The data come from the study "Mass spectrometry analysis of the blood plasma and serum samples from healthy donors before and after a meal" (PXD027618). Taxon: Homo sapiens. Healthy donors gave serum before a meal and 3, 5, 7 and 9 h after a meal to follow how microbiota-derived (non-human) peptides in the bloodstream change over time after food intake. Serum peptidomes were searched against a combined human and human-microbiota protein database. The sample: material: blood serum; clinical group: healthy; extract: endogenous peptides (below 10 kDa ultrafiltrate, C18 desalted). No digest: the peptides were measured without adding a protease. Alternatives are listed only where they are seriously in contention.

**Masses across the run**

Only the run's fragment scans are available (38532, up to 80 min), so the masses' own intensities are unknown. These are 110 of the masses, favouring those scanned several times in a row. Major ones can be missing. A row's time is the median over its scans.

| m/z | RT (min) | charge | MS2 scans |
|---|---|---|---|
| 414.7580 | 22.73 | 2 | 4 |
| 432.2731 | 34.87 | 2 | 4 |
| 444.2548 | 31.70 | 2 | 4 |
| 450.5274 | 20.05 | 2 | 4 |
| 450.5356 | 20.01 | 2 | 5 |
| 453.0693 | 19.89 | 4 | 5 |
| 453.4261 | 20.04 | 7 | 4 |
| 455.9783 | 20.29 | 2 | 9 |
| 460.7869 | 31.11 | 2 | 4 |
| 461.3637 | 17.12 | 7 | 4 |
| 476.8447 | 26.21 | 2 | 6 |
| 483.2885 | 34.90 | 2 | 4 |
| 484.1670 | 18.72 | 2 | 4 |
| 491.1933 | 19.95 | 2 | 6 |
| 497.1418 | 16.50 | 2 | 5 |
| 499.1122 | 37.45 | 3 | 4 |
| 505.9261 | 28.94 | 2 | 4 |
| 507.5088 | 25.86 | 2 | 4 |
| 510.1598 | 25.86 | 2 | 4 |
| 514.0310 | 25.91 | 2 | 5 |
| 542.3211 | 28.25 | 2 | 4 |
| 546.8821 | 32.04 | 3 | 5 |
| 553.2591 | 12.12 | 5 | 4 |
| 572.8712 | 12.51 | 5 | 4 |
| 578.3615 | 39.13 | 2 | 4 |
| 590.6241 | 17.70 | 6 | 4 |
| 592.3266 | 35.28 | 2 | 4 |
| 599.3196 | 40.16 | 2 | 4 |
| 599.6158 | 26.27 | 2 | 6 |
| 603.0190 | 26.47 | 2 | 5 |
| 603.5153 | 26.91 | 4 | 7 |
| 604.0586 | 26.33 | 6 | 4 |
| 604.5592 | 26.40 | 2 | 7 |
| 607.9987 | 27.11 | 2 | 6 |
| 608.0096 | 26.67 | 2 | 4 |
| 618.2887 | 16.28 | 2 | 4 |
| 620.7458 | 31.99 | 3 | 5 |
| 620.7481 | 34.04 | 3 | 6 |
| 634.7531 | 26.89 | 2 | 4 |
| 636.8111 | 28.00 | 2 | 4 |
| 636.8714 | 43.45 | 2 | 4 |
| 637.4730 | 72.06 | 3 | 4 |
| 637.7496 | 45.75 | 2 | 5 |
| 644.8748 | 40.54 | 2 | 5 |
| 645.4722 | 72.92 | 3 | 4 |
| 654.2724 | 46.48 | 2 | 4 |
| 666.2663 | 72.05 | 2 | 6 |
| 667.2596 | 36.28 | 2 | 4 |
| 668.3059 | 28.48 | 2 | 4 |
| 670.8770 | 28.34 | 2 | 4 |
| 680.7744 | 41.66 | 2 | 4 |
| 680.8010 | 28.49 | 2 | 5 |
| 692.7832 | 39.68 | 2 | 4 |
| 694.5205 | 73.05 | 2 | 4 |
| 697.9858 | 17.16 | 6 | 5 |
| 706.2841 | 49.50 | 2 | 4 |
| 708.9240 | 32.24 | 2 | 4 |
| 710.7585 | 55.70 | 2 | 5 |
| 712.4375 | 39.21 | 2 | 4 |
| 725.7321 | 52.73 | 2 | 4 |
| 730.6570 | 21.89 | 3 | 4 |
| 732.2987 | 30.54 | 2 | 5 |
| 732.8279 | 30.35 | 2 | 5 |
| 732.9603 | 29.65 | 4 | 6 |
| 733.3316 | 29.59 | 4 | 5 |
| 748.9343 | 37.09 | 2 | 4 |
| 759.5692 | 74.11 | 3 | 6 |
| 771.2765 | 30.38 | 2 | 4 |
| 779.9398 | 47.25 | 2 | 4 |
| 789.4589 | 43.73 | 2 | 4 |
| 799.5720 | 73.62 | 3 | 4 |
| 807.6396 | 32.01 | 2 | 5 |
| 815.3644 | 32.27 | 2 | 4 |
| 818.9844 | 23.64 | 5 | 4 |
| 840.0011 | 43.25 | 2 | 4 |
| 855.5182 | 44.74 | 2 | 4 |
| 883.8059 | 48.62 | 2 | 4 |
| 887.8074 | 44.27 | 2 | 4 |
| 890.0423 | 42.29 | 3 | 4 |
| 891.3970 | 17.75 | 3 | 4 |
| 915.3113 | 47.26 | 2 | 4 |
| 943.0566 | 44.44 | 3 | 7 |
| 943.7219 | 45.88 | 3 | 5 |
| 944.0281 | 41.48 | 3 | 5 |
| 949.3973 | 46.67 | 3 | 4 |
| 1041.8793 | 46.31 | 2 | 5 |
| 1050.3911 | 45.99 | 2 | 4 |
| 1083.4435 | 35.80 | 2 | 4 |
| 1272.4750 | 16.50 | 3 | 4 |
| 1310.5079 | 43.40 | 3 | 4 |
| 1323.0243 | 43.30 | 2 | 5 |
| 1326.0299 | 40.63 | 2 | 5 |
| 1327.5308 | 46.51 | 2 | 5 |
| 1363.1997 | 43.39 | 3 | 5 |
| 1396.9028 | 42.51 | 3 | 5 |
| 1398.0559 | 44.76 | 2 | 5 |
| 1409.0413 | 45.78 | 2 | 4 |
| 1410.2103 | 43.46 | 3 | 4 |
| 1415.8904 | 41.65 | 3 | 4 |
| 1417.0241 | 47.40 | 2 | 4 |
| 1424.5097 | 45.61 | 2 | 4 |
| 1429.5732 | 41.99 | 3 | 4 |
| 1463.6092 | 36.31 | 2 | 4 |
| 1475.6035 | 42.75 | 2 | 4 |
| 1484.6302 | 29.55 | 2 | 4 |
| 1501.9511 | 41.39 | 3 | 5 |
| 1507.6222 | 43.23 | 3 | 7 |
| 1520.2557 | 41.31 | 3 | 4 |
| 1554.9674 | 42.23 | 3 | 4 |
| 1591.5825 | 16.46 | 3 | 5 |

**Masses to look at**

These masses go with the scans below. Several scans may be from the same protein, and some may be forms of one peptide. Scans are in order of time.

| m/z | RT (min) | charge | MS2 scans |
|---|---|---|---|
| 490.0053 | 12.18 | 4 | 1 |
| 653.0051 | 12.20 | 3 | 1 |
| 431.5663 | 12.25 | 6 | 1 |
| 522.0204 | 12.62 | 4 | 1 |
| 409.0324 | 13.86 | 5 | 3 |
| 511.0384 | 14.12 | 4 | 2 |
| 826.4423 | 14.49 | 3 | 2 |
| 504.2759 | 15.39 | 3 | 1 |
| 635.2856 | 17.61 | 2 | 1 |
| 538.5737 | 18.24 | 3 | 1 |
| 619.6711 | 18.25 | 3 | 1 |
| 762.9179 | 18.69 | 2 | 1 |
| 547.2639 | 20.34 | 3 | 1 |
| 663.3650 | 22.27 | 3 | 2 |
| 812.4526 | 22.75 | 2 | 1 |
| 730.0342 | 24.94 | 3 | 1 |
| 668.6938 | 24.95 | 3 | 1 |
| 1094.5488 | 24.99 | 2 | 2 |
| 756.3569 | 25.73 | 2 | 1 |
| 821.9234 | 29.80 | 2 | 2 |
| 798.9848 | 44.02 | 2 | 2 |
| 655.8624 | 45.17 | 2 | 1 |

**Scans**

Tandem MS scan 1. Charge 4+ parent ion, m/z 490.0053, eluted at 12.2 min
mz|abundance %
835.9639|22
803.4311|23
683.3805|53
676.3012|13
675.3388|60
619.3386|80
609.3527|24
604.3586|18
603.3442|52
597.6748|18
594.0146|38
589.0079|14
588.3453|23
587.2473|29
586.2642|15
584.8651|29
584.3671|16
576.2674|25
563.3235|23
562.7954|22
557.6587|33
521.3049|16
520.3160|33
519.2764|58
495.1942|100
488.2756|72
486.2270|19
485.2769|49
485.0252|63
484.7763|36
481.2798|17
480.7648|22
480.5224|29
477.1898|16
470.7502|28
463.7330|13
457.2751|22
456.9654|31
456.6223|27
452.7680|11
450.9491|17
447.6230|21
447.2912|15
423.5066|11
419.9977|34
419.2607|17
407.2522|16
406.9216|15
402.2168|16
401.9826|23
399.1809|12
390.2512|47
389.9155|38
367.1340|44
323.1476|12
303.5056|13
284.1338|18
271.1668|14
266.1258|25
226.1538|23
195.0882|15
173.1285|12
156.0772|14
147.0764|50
Candidate: AGHGGDPKLSPHKVQGRSE (confidence 0.99)
Protein: Immortalization up-regulated protein (IMUP, Q9GZP8)
Identified fragments: b3 at 266.1258; b4 at 323.1476; int HGGD at 367.1340; y7++ at 402.2168; y8++ at 470.7502; b6-H2O at 477.1898; y13+++ at 488.2756; b6 at 495.1942; y9++ at 519.2764; y10++ at 562.7954; y5 at 576.2674; y11++ at 619.3386; y6 at 675.3388; y12++ at 683.3805; y7 at 803.4311

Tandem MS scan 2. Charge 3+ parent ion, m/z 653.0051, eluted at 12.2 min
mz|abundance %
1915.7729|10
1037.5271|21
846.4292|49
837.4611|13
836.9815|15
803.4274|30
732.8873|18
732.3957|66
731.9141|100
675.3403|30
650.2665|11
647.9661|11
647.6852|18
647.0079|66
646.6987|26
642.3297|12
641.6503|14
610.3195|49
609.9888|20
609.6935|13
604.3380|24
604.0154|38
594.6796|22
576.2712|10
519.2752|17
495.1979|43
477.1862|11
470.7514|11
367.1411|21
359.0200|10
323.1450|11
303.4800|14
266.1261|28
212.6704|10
The same neutral mass as scan 1, at another charge and at about the same time. The peaks in common include scan 1's b3, b4, b6, y5, y6, y7, y8++ and y9++.
Candidate: AGHGGDPKLSPHKVQGRSE (confidence 0.90)
Protein: Immortalization up-regulated protein (IMUP, Q9GZP8)
Identified fragments: b3 at 266.1261; b4 at 323.1450; y8++ at 470.7514; b6-H2O at 477.1862; b6 at 495.1979; y9++ at 519.2752; y5 at 576.2712; y11-H2O++ at 610.3195; prec-H2O+++ at 647.0079; y6 at 675.3403; y13++ at 731.9141; y7 at 803.4274; y16++ at 846.4292

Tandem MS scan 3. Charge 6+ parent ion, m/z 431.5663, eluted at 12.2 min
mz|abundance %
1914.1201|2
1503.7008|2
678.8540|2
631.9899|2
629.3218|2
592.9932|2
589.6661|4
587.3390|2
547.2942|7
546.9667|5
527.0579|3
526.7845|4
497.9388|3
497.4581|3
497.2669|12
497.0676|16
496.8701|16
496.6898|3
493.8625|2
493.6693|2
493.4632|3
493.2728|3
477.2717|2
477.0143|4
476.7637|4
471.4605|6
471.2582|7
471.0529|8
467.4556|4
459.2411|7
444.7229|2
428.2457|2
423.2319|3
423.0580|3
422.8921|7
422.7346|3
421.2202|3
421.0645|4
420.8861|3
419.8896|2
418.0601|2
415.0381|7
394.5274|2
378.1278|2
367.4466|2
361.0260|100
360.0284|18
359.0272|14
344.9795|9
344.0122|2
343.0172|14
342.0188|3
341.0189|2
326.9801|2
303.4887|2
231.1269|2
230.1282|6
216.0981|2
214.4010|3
Candidate: SQEHAKHKGPKVERDQAAKHRF (confidence 0.90)
Protein: Coagulation factor V (F5, P12259)
Identified fragments: b2 at 216.0981; y3++ at 230.1282; y10+++ at 419.8896; y3 at 459.2411; y14+++ at 546.9667; y4 at 587.3390; y15+++ at 589.6661; y10++ at 629.3218; y11++ at 678.8540

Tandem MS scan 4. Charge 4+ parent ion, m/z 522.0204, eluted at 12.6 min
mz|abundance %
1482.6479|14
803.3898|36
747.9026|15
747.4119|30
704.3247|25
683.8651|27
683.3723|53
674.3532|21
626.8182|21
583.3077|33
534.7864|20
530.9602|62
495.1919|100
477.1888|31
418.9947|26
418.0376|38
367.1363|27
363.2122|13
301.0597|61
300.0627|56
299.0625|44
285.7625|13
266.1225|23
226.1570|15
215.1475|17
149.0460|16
Against scan 2, the neutral mass is about 128.06 Da heavier. Recurring here: that scan's b3 and b6. Shifted by that mass, divided by the ion's charge: scan 2's y5 to 704.3247 (y7 here), y6 to 803.3898 (y8 here), y8++ to 534.7864 (y10++ here), y9++ to 583.3077 (y11++ here).
Candidate: AGHGGDPKLSPHKVQGRSEAG (confidence 0.90)
Protein: Immortalization up-regulated protein (IMUP, Q9GZP8)
Identified fragments: b3 at 266.1225; int PHK at 363.2122; int HGGD at 367.1363; b6-H2O at 477.1888; b6 at 495.1919; y15+++ at 530.9602; y10++ at 534.7864; y11++ at 583.3077; y12++ at 626.8182; y13-H2O++ at 674.3532; y13++ at 683.3723; y7 at 704.3247; y14++ at 747.4119; y8 at 803.3898

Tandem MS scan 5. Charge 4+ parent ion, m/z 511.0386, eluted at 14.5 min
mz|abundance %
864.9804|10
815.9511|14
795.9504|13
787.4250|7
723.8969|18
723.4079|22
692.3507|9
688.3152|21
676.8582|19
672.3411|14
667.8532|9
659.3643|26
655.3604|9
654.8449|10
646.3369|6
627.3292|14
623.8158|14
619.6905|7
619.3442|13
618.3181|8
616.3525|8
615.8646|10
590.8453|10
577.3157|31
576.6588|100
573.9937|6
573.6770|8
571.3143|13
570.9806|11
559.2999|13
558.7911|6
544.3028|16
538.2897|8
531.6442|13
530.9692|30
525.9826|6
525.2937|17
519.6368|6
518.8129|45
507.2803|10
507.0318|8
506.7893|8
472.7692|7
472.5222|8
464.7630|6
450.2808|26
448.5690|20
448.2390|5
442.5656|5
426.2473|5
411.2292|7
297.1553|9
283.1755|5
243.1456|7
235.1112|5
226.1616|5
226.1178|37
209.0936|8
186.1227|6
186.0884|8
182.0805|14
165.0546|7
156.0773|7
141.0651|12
Candidate: ANKPGKQSGHPKFPRVRH (confidence 0.99)
Protein: Coagulation factor V (F5, P12259)
Identified fragments: y1 at 156.0773; b2 at 186.0884; int GK at 186.1227; b5-NH3++ at 226.1178; int NK at 243.1456; int KPG at 283.1755; b3-NH3 at 297.1553; b4 at 411.2292; prec-NH3++++ at 506.7893; y8++ at 518.8129; y13+++ at 525.2937; b15+++ at 544.3028; y15+++ at 576.6588; b16+++ at 577.3157; y16+++ at 619.3442; y11++ at 659.3643; y12++ at 723.4079; b15++ at 815.9511

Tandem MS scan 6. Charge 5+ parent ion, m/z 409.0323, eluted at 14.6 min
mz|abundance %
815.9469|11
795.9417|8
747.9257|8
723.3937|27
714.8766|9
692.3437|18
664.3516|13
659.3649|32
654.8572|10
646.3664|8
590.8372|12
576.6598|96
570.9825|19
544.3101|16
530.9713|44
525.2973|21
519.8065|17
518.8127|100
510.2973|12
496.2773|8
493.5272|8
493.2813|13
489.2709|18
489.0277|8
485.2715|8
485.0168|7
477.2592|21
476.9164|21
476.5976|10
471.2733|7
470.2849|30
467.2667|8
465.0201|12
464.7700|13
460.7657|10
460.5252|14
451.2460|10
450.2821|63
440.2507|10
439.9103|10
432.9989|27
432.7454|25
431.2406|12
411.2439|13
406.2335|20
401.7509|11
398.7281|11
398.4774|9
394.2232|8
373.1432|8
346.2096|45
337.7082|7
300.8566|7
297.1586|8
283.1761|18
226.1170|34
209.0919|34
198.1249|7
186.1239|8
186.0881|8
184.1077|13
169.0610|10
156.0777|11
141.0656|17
The same neutral mass as scan 5, at another charge and at about the same time. Shared peaks include that scan's b15++, b15+++, y1, y8++, y11++, y12++, y13+++ and y15+++.
Candidate: ANKPGKQSGHPKFPRVRH (confidence 0.99)
Protein: Coagulation factor V (F5, P12259)
Identified fragments: y1 at 156.0777; b2-NH3 at 169.0610; b2 at 186.0881; int GK at 186.1239; b5-NH3++ at 226.1170; int KPG at 283.1761; b3-NH3 at 297.1586; y8+++ at 346.2096; y3-NH3 at 394.2232; y6++ at 406.2335; y3 at 411.2439; y11+++ at 439.9103; y7++ at 470.2849; y8-NH3++ at 510.2973; y8++ at 518.8127; y13+++ at 525.2973; b15+++ at 544.3101; y15+++ at 576.6598; y11++ at 659.3649; y12-NH3++ at 714.8766; y12++ at 723.3937; b15++ at 815.9469

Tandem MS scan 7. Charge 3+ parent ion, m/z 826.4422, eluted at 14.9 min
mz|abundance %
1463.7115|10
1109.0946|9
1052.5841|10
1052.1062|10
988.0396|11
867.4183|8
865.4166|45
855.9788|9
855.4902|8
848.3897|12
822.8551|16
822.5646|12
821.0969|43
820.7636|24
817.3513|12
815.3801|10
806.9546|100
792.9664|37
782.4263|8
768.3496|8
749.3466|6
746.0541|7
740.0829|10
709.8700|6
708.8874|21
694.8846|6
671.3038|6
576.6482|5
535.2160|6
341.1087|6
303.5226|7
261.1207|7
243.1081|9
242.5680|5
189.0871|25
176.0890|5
Candidate: REKPRVQEKQHPVPPPAQNQN (confidence 0.90)
Protein: Zyxin (ZYX, Q15942)
Identified fragments: y2-H2O at 243.1081; y2 at 261.1207; y6 at 671.3038; b11++ at 708.8874; y7 at 768.3496; b13++ at 806.9546; prec-NH3+++ at 820.7636; prec-NH3+++ 13C at 821.0969; y8-NH3 at 848.3897; b14++ at 855.4902; y8 at 865.4166; b17++ at 988.0396; b19++ at 1109.0946

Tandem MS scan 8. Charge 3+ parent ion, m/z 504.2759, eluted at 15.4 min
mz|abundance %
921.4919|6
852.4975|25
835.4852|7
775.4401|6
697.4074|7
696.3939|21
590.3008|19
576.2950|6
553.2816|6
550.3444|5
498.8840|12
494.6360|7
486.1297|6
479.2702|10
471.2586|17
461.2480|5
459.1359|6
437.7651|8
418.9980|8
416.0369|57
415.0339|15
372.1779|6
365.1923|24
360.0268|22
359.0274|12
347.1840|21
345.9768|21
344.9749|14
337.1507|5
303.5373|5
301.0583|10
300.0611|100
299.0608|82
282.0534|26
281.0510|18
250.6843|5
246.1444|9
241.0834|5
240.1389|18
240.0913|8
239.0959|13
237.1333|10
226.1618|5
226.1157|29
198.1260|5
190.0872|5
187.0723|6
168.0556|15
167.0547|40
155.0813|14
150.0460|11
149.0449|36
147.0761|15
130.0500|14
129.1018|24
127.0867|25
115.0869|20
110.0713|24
Candidate: HVQPQPQPKPQVQ (confidence 0.99)
Protein: Zyxin (ZYX, Q15942)
Identified fragments: imm H at 110.0713; y1-NH3 at 130.0500; y1 at 147.0761; b2 at 237.1333; y2 at 246.1444; b3-H2O at 347.1840; b3 at 365.1923; y4 at 471.2586; b5 at 590.3008; y6 at 696.3939

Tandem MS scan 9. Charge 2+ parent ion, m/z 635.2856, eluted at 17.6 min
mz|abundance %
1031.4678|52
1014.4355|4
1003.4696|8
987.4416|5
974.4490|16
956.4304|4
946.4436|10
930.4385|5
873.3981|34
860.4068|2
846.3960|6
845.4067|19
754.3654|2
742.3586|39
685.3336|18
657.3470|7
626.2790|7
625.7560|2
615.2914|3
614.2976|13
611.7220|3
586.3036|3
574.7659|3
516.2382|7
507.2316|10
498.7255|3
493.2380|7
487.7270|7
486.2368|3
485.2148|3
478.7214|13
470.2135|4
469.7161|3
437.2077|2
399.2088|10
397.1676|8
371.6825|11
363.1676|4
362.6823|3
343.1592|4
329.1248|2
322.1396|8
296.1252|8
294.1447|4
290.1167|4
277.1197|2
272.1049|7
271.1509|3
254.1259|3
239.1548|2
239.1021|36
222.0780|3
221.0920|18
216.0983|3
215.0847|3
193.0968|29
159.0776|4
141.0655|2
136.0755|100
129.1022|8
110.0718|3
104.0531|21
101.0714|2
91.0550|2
Candidate: NRGASQAGMTGYG (confidence 0.99)
Protein: Transgelin-2 (TAGLN2, P37802) (or a close relative)
Identified fragments: imm Q at 101.0714; imm M at 104.0531; imm Y at 136.0755; int AS-H2O at 141.0655; int AS at 159.0776; int SQ at 216.0983; y2-H2O at 221.0920; y2 at 239.1021; b2-NH3 at 254.1259; b2 at 271.1509; int GMT-H2O at 272.1049; int GMT at 290.1167; y3 at 296.1252; int TGY at 322.1396; b8-NH3++ at 363.1676; b8++ at 371.6825; y4 at 397.1676; b4 at 399.2088; b9++ at 437.2077; b10-H2O++ at 478.7214; b5 at 486.2368; b10++ at 487.7270; b11-H2O++ at 507.2316; b11++ at 516.2382; a6 at 586.3036; b6 at 614.2976; prec-H2O++ at 626.2790; b7 at 685.3336; b8 at 742.3586; a9 at 845.4067; b9 at 873.3981; b10-H2O at 956.4304; b10 at 974.4490; a11 at 1003.4696; b11-NH3 at 1014.4355; b11 at 1031.4678

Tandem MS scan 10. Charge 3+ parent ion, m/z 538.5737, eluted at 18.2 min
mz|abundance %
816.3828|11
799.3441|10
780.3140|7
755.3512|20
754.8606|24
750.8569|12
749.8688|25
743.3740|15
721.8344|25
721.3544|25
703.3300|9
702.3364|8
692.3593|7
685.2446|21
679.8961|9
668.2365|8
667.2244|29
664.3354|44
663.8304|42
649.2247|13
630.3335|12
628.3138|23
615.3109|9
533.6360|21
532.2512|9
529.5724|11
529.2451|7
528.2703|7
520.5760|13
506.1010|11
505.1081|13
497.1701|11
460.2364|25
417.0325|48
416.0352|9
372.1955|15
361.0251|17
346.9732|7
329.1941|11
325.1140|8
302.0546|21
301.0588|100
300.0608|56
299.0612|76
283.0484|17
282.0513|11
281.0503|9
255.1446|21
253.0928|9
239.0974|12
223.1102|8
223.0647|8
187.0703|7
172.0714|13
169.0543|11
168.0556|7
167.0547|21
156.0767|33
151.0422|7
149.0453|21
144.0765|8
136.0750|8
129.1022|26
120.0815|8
Candidate: HDDESTINSSSSVVH (confidence 0.99)
Protein: Serine/threonine-protein kinase TAO3 (TAOK3, Q9H2K8)
Identified fragments: y1 at 156.0767; b2 at 253.0928; y2 at 255.1446; b4 at 497.1701; y5 at 528.2703; y6 at 615.3109; b6-H2O at 667.2244; b6 at 685.2446; y7 at 702.3364; b7-H2O at 780.3140; y8-NH3 at 799.3441; y8 at 816.3828

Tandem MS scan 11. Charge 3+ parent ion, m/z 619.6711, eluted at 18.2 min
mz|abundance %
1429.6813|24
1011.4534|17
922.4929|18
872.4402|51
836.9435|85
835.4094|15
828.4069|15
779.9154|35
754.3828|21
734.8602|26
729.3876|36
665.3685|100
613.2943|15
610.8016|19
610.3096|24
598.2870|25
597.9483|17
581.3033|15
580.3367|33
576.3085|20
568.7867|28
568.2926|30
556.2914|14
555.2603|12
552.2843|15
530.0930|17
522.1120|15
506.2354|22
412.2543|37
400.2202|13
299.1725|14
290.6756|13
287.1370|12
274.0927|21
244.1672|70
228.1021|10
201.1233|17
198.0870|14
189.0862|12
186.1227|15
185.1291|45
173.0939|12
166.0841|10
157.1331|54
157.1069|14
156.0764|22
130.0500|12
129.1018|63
Candidate: LANTQPRGPPASSPAPAPK (confidence 0.90)
Protein: Zyxin (ZYX, Q15942)
Identified fragments: y1-H2O at 129.1018; a2 at 157.1331; b2 at 185.1291; y2 at 244.1672; int ANT at 287.1370; y6++ at 290.6756; b3 at 299.1725; b4 at 400.2202; y4 at 412.2543; y6 at 580.3367; y14++ at 665.3685; y15++ at 729.3876; y16++ at 779.9154; y17++ at 836.9435; y10 at 922.4929

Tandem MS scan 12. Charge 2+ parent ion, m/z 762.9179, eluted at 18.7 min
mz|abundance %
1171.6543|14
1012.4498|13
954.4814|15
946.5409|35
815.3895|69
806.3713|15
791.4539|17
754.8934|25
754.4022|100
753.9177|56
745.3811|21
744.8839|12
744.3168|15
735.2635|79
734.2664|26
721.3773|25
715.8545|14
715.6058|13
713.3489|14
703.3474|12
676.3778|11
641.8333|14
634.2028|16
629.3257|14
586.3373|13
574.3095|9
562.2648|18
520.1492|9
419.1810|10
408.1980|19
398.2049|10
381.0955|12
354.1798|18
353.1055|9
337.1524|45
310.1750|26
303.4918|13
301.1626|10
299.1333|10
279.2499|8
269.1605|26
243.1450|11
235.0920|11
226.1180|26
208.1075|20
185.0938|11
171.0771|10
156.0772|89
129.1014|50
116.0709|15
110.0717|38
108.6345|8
Candidate: QPQPQPKPQVQLH (confidence 0.90)
Protein: Zyxin (ZYX, Q15942)
Identified fragments: imm H at 110.0717; y1 at 156.0772; b2-H2O at 208.1075; b2 at 226.1180; y2 at 269.1605; b3-NH3 at 337.1524; b3 at 354.1798; b5-NH3 at 562.2648; y10++ at 586.3373; b12-H2O++ at 676.3778; prec-H2O++ at 753.9177; prec-NH3++ at 754.4022; y8 at 946.5409; y10 at 1171.6543

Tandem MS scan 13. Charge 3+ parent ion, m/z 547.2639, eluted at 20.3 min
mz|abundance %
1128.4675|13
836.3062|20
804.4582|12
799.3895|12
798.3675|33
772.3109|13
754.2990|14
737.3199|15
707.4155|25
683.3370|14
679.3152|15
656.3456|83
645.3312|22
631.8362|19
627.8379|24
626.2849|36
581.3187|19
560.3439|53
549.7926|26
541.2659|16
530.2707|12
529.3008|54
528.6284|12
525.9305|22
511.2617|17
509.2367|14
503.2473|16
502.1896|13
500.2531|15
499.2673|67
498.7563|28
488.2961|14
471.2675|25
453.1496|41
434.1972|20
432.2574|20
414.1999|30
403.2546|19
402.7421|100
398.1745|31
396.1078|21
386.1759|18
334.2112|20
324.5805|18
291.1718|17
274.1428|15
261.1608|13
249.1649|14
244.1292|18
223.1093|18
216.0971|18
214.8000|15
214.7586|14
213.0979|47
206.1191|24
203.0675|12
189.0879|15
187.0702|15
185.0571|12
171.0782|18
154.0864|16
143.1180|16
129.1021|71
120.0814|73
Candidate: DDM[Oxidation]TKNDPFKARVS (confidence 0.90)
Protein: Zyxin (ZYX, Q15942)
Identified fragments: imm F at 120.0814; a2 at 203.0675; y7++ at 402.7421; y4 at 432.2574; prec-CH4SO+++ at 525.9305; prec-H2O+++ at 541.2659; y5 at 560.3439; y10++ at 581.3187; y11++ at 631.8362; y6 at 707.4155; b7-CH4SO at 772.3109; y7 at 804.4582; b7 at 836.3062

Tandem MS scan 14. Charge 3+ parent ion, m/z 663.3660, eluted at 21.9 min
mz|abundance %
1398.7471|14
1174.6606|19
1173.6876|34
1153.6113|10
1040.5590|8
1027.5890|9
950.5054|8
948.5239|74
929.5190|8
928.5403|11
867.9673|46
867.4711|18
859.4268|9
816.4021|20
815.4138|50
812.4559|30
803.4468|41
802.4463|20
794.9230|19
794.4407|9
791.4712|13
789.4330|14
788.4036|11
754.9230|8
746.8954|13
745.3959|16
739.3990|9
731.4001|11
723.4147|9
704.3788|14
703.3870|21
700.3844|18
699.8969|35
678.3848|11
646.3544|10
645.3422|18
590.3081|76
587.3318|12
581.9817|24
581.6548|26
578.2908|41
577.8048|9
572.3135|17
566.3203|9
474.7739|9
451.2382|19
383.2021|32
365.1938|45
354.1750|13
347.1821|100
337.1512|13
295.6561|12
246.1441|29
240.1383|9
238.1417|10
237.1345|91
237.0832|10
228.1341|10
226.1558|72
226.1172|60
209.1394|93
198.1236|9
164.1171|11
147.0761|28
Against scan 8, the neutral mass is about 477.27 Da heavier. Recurring here: scan 8's b2, b3, b5, y1 and y2. Moved by the same mass: scan 8's y4 to 948.5239 (y8 here), y6 to 1173.6876 (y10 here).
Candidate: HVQPQPQPKPQVQLHVQ (confidence 0.99)
Protein: Zyxin (ZYX, Q15942)
Identified fragments: y1 at 147.0761; int QP-CO at 198.1236; a2 at 209.1394; int QP at 226.1172; int PK at 226.1558; y2-H2O at 228.1341; b2 at 237.1345; y4-NH3++ at 240.1383; y2 at 246.1441; b5++ at 295.6561; b3-H2O at 347.1821; int QPQ at 354.1750; b3 at 365.1938; y3 at 383.2021; y8++ at 474.7739; y10++ at 587.3318; b5 at 590.3081; y12++ at 699.8969; int PQVQLH at 703.3870; y6 at 723.4147; b13++ at 746.8954; b14-H2O++ at 794.4407; b14-NH3++ at 794.9230; b14++ at 803.4468; y14++ at 812.4559; b7 at 815.4138; y15-NH3++ at 867.9673; y8 at 948.5239; b9 at 1040.5590; y10 at 1173.6876

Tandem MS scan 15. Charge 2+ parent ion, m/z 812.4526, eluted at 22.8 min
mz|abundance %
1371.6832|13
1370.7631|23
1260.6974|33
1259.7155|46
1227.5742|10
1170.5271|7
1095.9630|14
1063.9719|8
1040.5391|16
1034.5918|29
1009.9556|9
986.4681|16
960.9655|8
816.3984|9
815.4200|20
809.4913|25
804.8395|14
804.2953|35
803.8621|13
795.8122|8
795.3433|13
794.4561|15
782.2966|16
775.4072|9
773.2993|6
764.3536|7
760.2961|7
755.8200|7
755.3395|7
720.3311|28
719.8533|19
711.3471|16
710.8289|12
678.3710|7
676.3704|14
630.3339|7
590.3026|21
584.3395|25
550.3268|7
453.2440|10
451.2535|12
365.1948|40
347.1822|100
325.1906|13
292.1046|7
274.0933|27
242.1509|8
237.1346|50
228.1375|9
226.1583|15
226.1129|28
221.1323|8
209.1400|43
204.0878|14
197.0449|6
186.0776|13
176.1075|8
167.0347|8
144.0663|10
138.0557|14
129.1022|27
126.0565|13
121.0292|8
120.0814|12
Compared with scan 8, the neutral mass is about 113.08 Da heavier. Shared peaks include scan 8's b2, b3 and b5. Shifted by that mass: that scan's y4 to 584.3395 (y5 here), y6 to 809.4913 (y7 here).
Candidate: HVQPQPQPKPQVQL (confidence 0.90)
Protein: Zyxin (ZYX, Q15942)
Identified fragments: a2 at 209.1400; b2 at 237.1346; y2-H2O at 242.1509; b3-H2O at 347.1822; b3 at 365.1948; int VQPQ at 453.2440; y5 at 584.3395; b5 at 590.3026; y7 at 809.4913; b7 at 815.4200; y9 at 1034.5918; y11 at 1259.7155; y12-NH3 at 1370.7631

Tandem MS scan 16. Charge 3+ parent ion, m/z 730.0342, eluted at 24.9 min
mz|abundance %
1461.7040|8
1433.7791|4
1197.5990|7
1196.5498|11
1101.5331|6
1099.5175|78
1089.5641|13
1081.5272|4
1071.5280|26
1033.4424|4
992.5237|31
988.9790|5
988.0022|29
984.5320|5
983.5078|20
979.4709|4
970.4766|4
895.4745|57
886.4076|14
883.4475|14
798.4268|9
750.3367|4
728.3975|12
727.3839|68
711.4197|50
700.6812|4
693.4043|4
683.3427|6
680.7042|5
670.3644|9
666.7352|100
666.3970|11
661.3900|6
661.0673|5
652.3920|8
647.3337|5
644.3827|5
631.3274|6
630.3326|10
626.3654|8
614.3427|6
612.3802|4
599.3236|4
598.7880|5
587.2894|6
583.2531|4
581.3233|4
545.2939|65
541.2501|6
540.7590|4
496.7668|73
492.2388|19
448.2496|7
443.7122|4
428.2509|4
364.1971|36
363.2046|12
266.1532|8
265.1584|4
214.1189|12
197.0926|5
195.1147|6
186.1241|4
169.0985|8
Candidate: VNPFRPGDSEPPPAPGAQRAQ (confidence 0.99)
Protein: Zyxin (ZYX, Q15942)
Identified fragments: int PA at 169.0985; a2 at 186.1241; int PP at 195.1147; b2-NH3 at 197.0926; b2 at 214.1189; int PPPA at 363.2046; y7++ at 364.1971; y10++ at 496.7668; b10-H2O++ at 541.2501; y11++ at 545.2939; b11++ at 598.7880; b5 at 614.3427; y6 at 630.3326; y7 at 727.3839; y8 at 798.4268; b8 at 883.4475; y9 at 895.4745; b9 at 970.4766; y19-NH3++ at 979.4709; y19++ at 988.0022; y10 at 992.5237; a10 at 1071.5280; b10 at 1099.5175; b14 at 1461.7040

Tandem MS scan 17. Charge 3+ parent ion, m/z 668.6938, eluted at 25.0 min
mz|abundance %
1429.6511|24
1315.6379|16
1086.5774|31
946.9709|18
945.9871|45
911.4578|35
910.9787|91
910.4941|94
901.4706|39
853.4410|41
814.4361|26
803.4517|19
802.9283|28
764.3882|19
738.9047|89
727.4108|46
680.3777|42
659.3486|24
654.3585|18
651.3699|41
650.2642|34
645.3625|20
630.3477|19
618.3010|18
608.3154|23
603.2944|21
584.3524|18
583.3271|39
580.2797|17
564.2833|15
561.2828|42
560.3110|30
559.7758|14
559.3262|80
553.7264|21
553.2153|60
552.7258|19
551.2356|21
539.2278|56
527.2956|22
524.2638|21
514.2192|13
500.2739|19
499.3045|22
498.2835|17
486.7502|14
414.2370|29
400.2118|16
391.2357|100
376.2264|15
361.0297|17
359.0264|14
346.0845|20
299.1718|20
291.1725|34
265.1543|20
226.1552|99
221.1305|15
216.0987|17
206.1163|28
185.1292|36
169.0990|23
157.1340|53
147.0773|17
Compared with scan 11, this peptide measures about 147.07 Da heavier. Shared peaks include scan 11's b2, b3 and b4. Shifted by that mass, divided by the ion's charge: scan 11's y2 to 391.2357 (y3 here), y4 to 559.3262 (y5 here), y6 to 727.4108 (y7 here), y14++ to 738.9047 (y15++ here), y15++ to 802.9283 (y16++ here).
Candidate: LANTQPRGPPASSPAPAPKF (confidence 0.99)
Protein: Zyxin (ZYX, Q15942)
Identified fragments: a2 at 157.1340; b2 at 185.1292; int NT at 216.0987; int PK at 226.1552; b3 at 299.1718; y3 at 391.2357; b4 at 400.2118; y5 at 559.3262; b6-NH3 at 608.3154; y7 at 727.4108; y15++ at 738.9047; y16++ at 802.9283; y8 at 814.4361; y17++ at 853.4410; y9 at 901.4706; y18++ at 910.4941; b19-H2O++ at 910.9787; y19++ at 945.9871; b11-NH3 at 1086.5774

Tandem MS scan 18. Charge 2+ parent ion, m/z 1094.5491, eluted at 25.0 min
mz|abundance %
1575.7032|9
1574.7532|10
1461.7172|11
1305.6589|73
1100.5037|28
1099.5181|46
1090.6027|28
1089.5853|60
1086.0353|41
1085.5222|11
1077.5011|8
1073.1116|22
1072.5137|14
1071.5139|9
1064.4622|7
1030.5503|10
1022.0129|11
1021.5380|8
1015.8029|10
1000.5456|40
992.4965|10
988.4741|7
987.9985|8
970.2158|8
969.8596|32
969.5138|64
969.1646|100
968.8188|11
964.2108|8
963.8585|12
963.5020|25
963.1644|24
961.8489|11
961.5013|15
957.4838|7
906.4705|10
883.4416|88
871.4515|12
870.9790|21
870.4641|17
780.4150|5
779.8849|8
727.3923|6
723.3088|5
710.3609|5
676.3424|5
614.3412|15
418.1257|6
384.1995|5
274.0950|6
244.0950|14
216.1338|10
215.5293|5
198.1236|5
The same neutral mass as scan 16, in a different charge state and at about the same time. Shared peaks include that scan's b5, b8, b10, b14, y7 and y19++.
Candidate: VNPFRPGDSEPPPAPGAQRAQ (confidence 0.90)
Protein: Zyxin (ZYX, Q15942)
Identified fragments: b5 at 614.3412; y7-NH3 at 710.3609; y7 at 727.3923; b15++ at 779.8849; b8 at 883.4416; y19++ at 987.9985; prec-NH3++ at 1086.0353; y11 at 1089.5853; b10 at 1099.5181; y13 at 1305.6589; b14 at 1461.7172; y16 at 1574.7532

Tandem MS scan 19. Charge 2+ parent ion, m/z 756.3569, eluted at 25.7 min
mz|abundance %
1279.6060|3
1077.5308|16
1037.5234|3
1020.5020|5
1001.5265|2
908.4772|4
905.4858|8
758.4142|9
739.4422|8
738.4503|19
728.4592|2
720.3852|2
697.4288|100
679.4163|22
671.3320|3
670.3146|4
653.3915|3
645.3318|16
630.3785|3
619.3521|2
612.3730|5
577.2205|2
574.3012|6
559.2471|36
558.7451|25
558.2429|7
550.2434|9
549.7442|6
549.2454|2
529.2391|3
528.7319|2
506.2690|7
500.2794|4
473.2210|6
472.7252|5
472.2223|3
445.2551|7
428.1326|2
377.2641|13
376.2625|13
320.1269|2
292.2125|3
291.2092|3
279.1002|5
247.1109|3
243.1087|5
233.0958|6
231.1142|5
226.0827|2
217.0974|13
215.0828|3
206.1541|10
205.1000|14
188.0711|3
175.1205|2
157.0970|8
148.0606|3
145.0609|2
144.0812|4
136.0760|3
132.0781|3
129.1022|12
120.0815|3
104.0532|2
Candidate: TMNQESTTIKVME (confidence 0.90)
Protein: Rho GTPase-activating protein 18 (ARHGAP18, Q8N392)
Identified fragments: imm M at 104.0532; y1 at 148.0606; a2 at 205.1000; b2-H2O at 215.0828; b2 at 233.0958; y2 at 279.1002; y4 at 506.2690; y5 at 619.3521; y6 at 720.3852; y8 at 908.4772; y9-NH3 at 1020.5020; y9 at 1037.5234; y11 at 1279.6060

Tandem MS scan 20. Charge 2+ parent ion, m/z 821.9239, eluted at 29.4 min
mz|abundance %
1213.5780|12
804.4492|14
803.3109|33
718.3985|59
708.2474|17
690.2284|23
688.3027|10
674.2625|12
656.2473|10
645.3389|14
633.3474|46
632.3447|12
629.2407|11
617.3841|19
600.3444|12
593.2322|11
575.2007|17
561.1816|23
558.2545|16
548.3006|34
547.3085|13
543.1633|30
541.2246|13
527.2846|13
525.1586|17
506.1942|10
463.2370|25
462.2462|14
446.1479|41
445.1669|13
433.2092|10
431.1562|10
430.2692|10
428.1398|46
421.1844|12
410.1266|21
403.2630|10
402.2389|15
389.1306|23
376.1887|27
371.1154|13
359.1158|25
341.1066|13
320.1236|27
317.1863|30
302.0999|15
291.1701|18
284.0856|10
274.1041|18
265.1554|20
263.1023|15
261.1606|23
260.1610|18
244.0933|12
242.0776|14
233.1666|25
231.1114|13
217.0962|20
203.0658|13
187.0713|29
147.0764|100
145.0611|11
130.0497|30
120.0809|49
Candidate: SDNQLQEGKNVIGLQ (confidence 0.99)
Protein: Transgelin-2 (TAGLN2, P37802)
Identified fragments: y1-NH3 at 130.0497; y1 at 147.0764; b2 at 203.0658; y2 at 260.1610; y3 at 317.1863; b4-NH3 at 428.1398; y4 at 430.2692; b4 at 445.1669; b5-NH3 at 541.2246; b5 at 558.2545; b11 at 1213.5780

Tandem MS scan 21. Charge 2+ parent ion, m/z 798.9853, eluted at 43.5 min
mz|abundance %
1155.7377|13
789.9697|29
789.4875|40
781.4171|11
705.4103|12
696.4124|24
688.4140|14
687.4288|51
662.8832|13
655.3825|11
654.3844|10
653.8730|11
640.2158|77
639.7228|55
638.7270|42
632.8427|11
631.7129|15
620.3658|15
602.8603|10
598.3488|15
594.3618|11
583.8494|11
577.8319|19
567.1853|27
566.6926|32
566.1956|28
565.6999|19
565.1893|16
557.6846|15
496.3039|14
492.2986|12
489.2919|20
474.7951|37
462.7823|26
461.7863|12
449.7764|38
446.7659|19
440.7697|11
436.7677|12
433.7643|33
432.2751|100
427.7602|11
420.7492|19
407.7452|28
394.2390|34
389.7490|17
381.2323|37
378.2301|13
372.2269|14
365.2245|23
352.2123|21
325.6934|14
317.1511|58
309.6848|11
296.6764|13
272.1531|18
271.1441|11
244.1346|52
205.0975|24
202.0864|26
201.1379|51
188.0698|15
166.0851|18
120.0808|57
Candidate: unidentified

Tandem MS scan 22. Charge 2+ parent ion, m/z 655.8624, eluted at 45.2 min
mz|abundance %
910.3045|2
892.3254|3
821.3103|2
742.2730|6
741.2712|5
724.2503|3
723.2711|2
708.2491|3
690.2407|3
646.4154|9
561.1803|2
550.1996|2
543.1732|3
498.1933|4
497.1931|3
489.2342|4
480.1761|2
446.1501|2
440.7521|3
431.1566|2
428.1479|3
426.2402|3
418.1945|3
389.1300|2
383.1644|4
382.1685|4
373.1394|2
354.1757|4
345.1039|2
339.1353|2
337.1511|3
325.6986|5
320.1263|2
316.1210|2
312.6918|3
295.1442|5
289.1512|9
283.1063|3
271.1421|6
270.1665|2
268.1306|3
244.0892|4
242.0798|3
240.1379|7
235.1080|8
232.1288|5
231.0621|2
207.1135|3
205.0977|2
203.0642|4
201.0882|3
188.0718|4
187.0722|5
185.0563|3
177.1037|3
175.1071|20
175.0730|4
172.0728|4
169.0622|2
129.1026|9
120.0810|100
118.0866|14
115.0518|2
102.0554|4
Candidate: none found

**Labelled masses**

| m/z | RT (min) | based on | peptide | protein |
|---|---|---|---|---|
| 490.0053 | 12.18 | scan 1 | AGHGGDPKLSPHKVQGRSE | IMUP |
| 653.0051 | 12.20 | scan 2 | AGHGGDPKLSPHKVQGRSE | IMUP |
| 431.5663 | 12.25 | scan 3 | SQEHAKHKGPKVERDQAAKHRF | F5 |
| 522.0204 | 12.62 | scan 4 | AGHGGDPKLSPHKVQGRSEAG | IMUP |
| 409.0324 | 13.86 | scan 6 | ANKPGKQSGHPKFPRVRH | F5 |
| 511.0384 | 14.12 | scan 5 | ANKPGKQSGHPKFPRVRH | F5 |
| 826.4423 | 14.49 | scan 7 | REKPRVQEKQHPVPPPAQNQN | ZYX |
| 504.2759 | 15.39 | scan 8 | HVQPQPQPKPQVQ | ZYX |
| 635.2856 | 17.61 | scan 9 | NRGASQAGMTGYG | TAGLN2 (or a close relative) |
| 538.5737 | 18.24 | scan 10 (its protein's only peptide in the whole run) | HDDESTINSSSSVVH | TAOK3 (rests on one peptide) |
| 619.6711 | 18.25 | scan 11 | LANTQPRGPPASSPAPAPK | ZYX |
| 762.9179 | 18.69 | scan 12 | QPQPQPKPQVQLH | ZYX |
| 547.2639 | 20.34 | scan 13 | DDM[Oxidation]TKNDPFKARVS | ZYX |
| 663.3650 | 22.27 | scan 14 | HVQPQPQPKPQVQLHVQ | ZYX |
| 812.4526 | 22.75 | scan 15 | HVQPQPQPKPQVQL | ZYX |
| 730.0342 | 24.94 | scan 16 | VNPFRPGDSEPPPAPGAQRAQ | ZYX |
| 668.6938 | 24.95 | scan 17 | LANTQPRGPPASSPAPAPKF | ZYX |
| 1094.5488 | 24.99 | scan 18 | VNPFRPGDSEPPPAPGAQRAQ | ZYX |
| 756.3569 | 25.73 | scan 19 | TMNQESTTIKVME | ARHGAP18 |
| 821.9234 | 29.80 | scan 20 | SDNQLQEGKNVIGLQ | TAGLN2 |
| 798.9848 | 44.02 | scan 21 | no label | - |
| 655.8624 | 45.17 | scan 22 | no label | - |

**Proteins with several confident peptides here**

- Scans 1, 2 and 4: 2 peptides of Immortalization up-regulated protein (IMUP, Q9GZP8). These scans cover residues 20-40 of its 106 residues.
- Scans 3, 5 and 6: 2 peptides of Coagulation factor V (F5, P12259). These scans cover residues 859-880 and 989-1006 of its 2224 residues.
- Scans 7, 8, 11, 12, 13, 14, 15, 16, 17 and 18: 9 peptides of Zyxin (ZYX, Q15942). These scans cover residues 36-56, 156-169, 223-239, 247-266 and 320-340 of its 572 residues.
- Scans 9 and 20: 2 peptides of Transgelin-2 (TAGLN2, P37802). These scans cover residues 163-177 and 181-193 of its 199 residues. 1 of the peptides could also come from a close relative.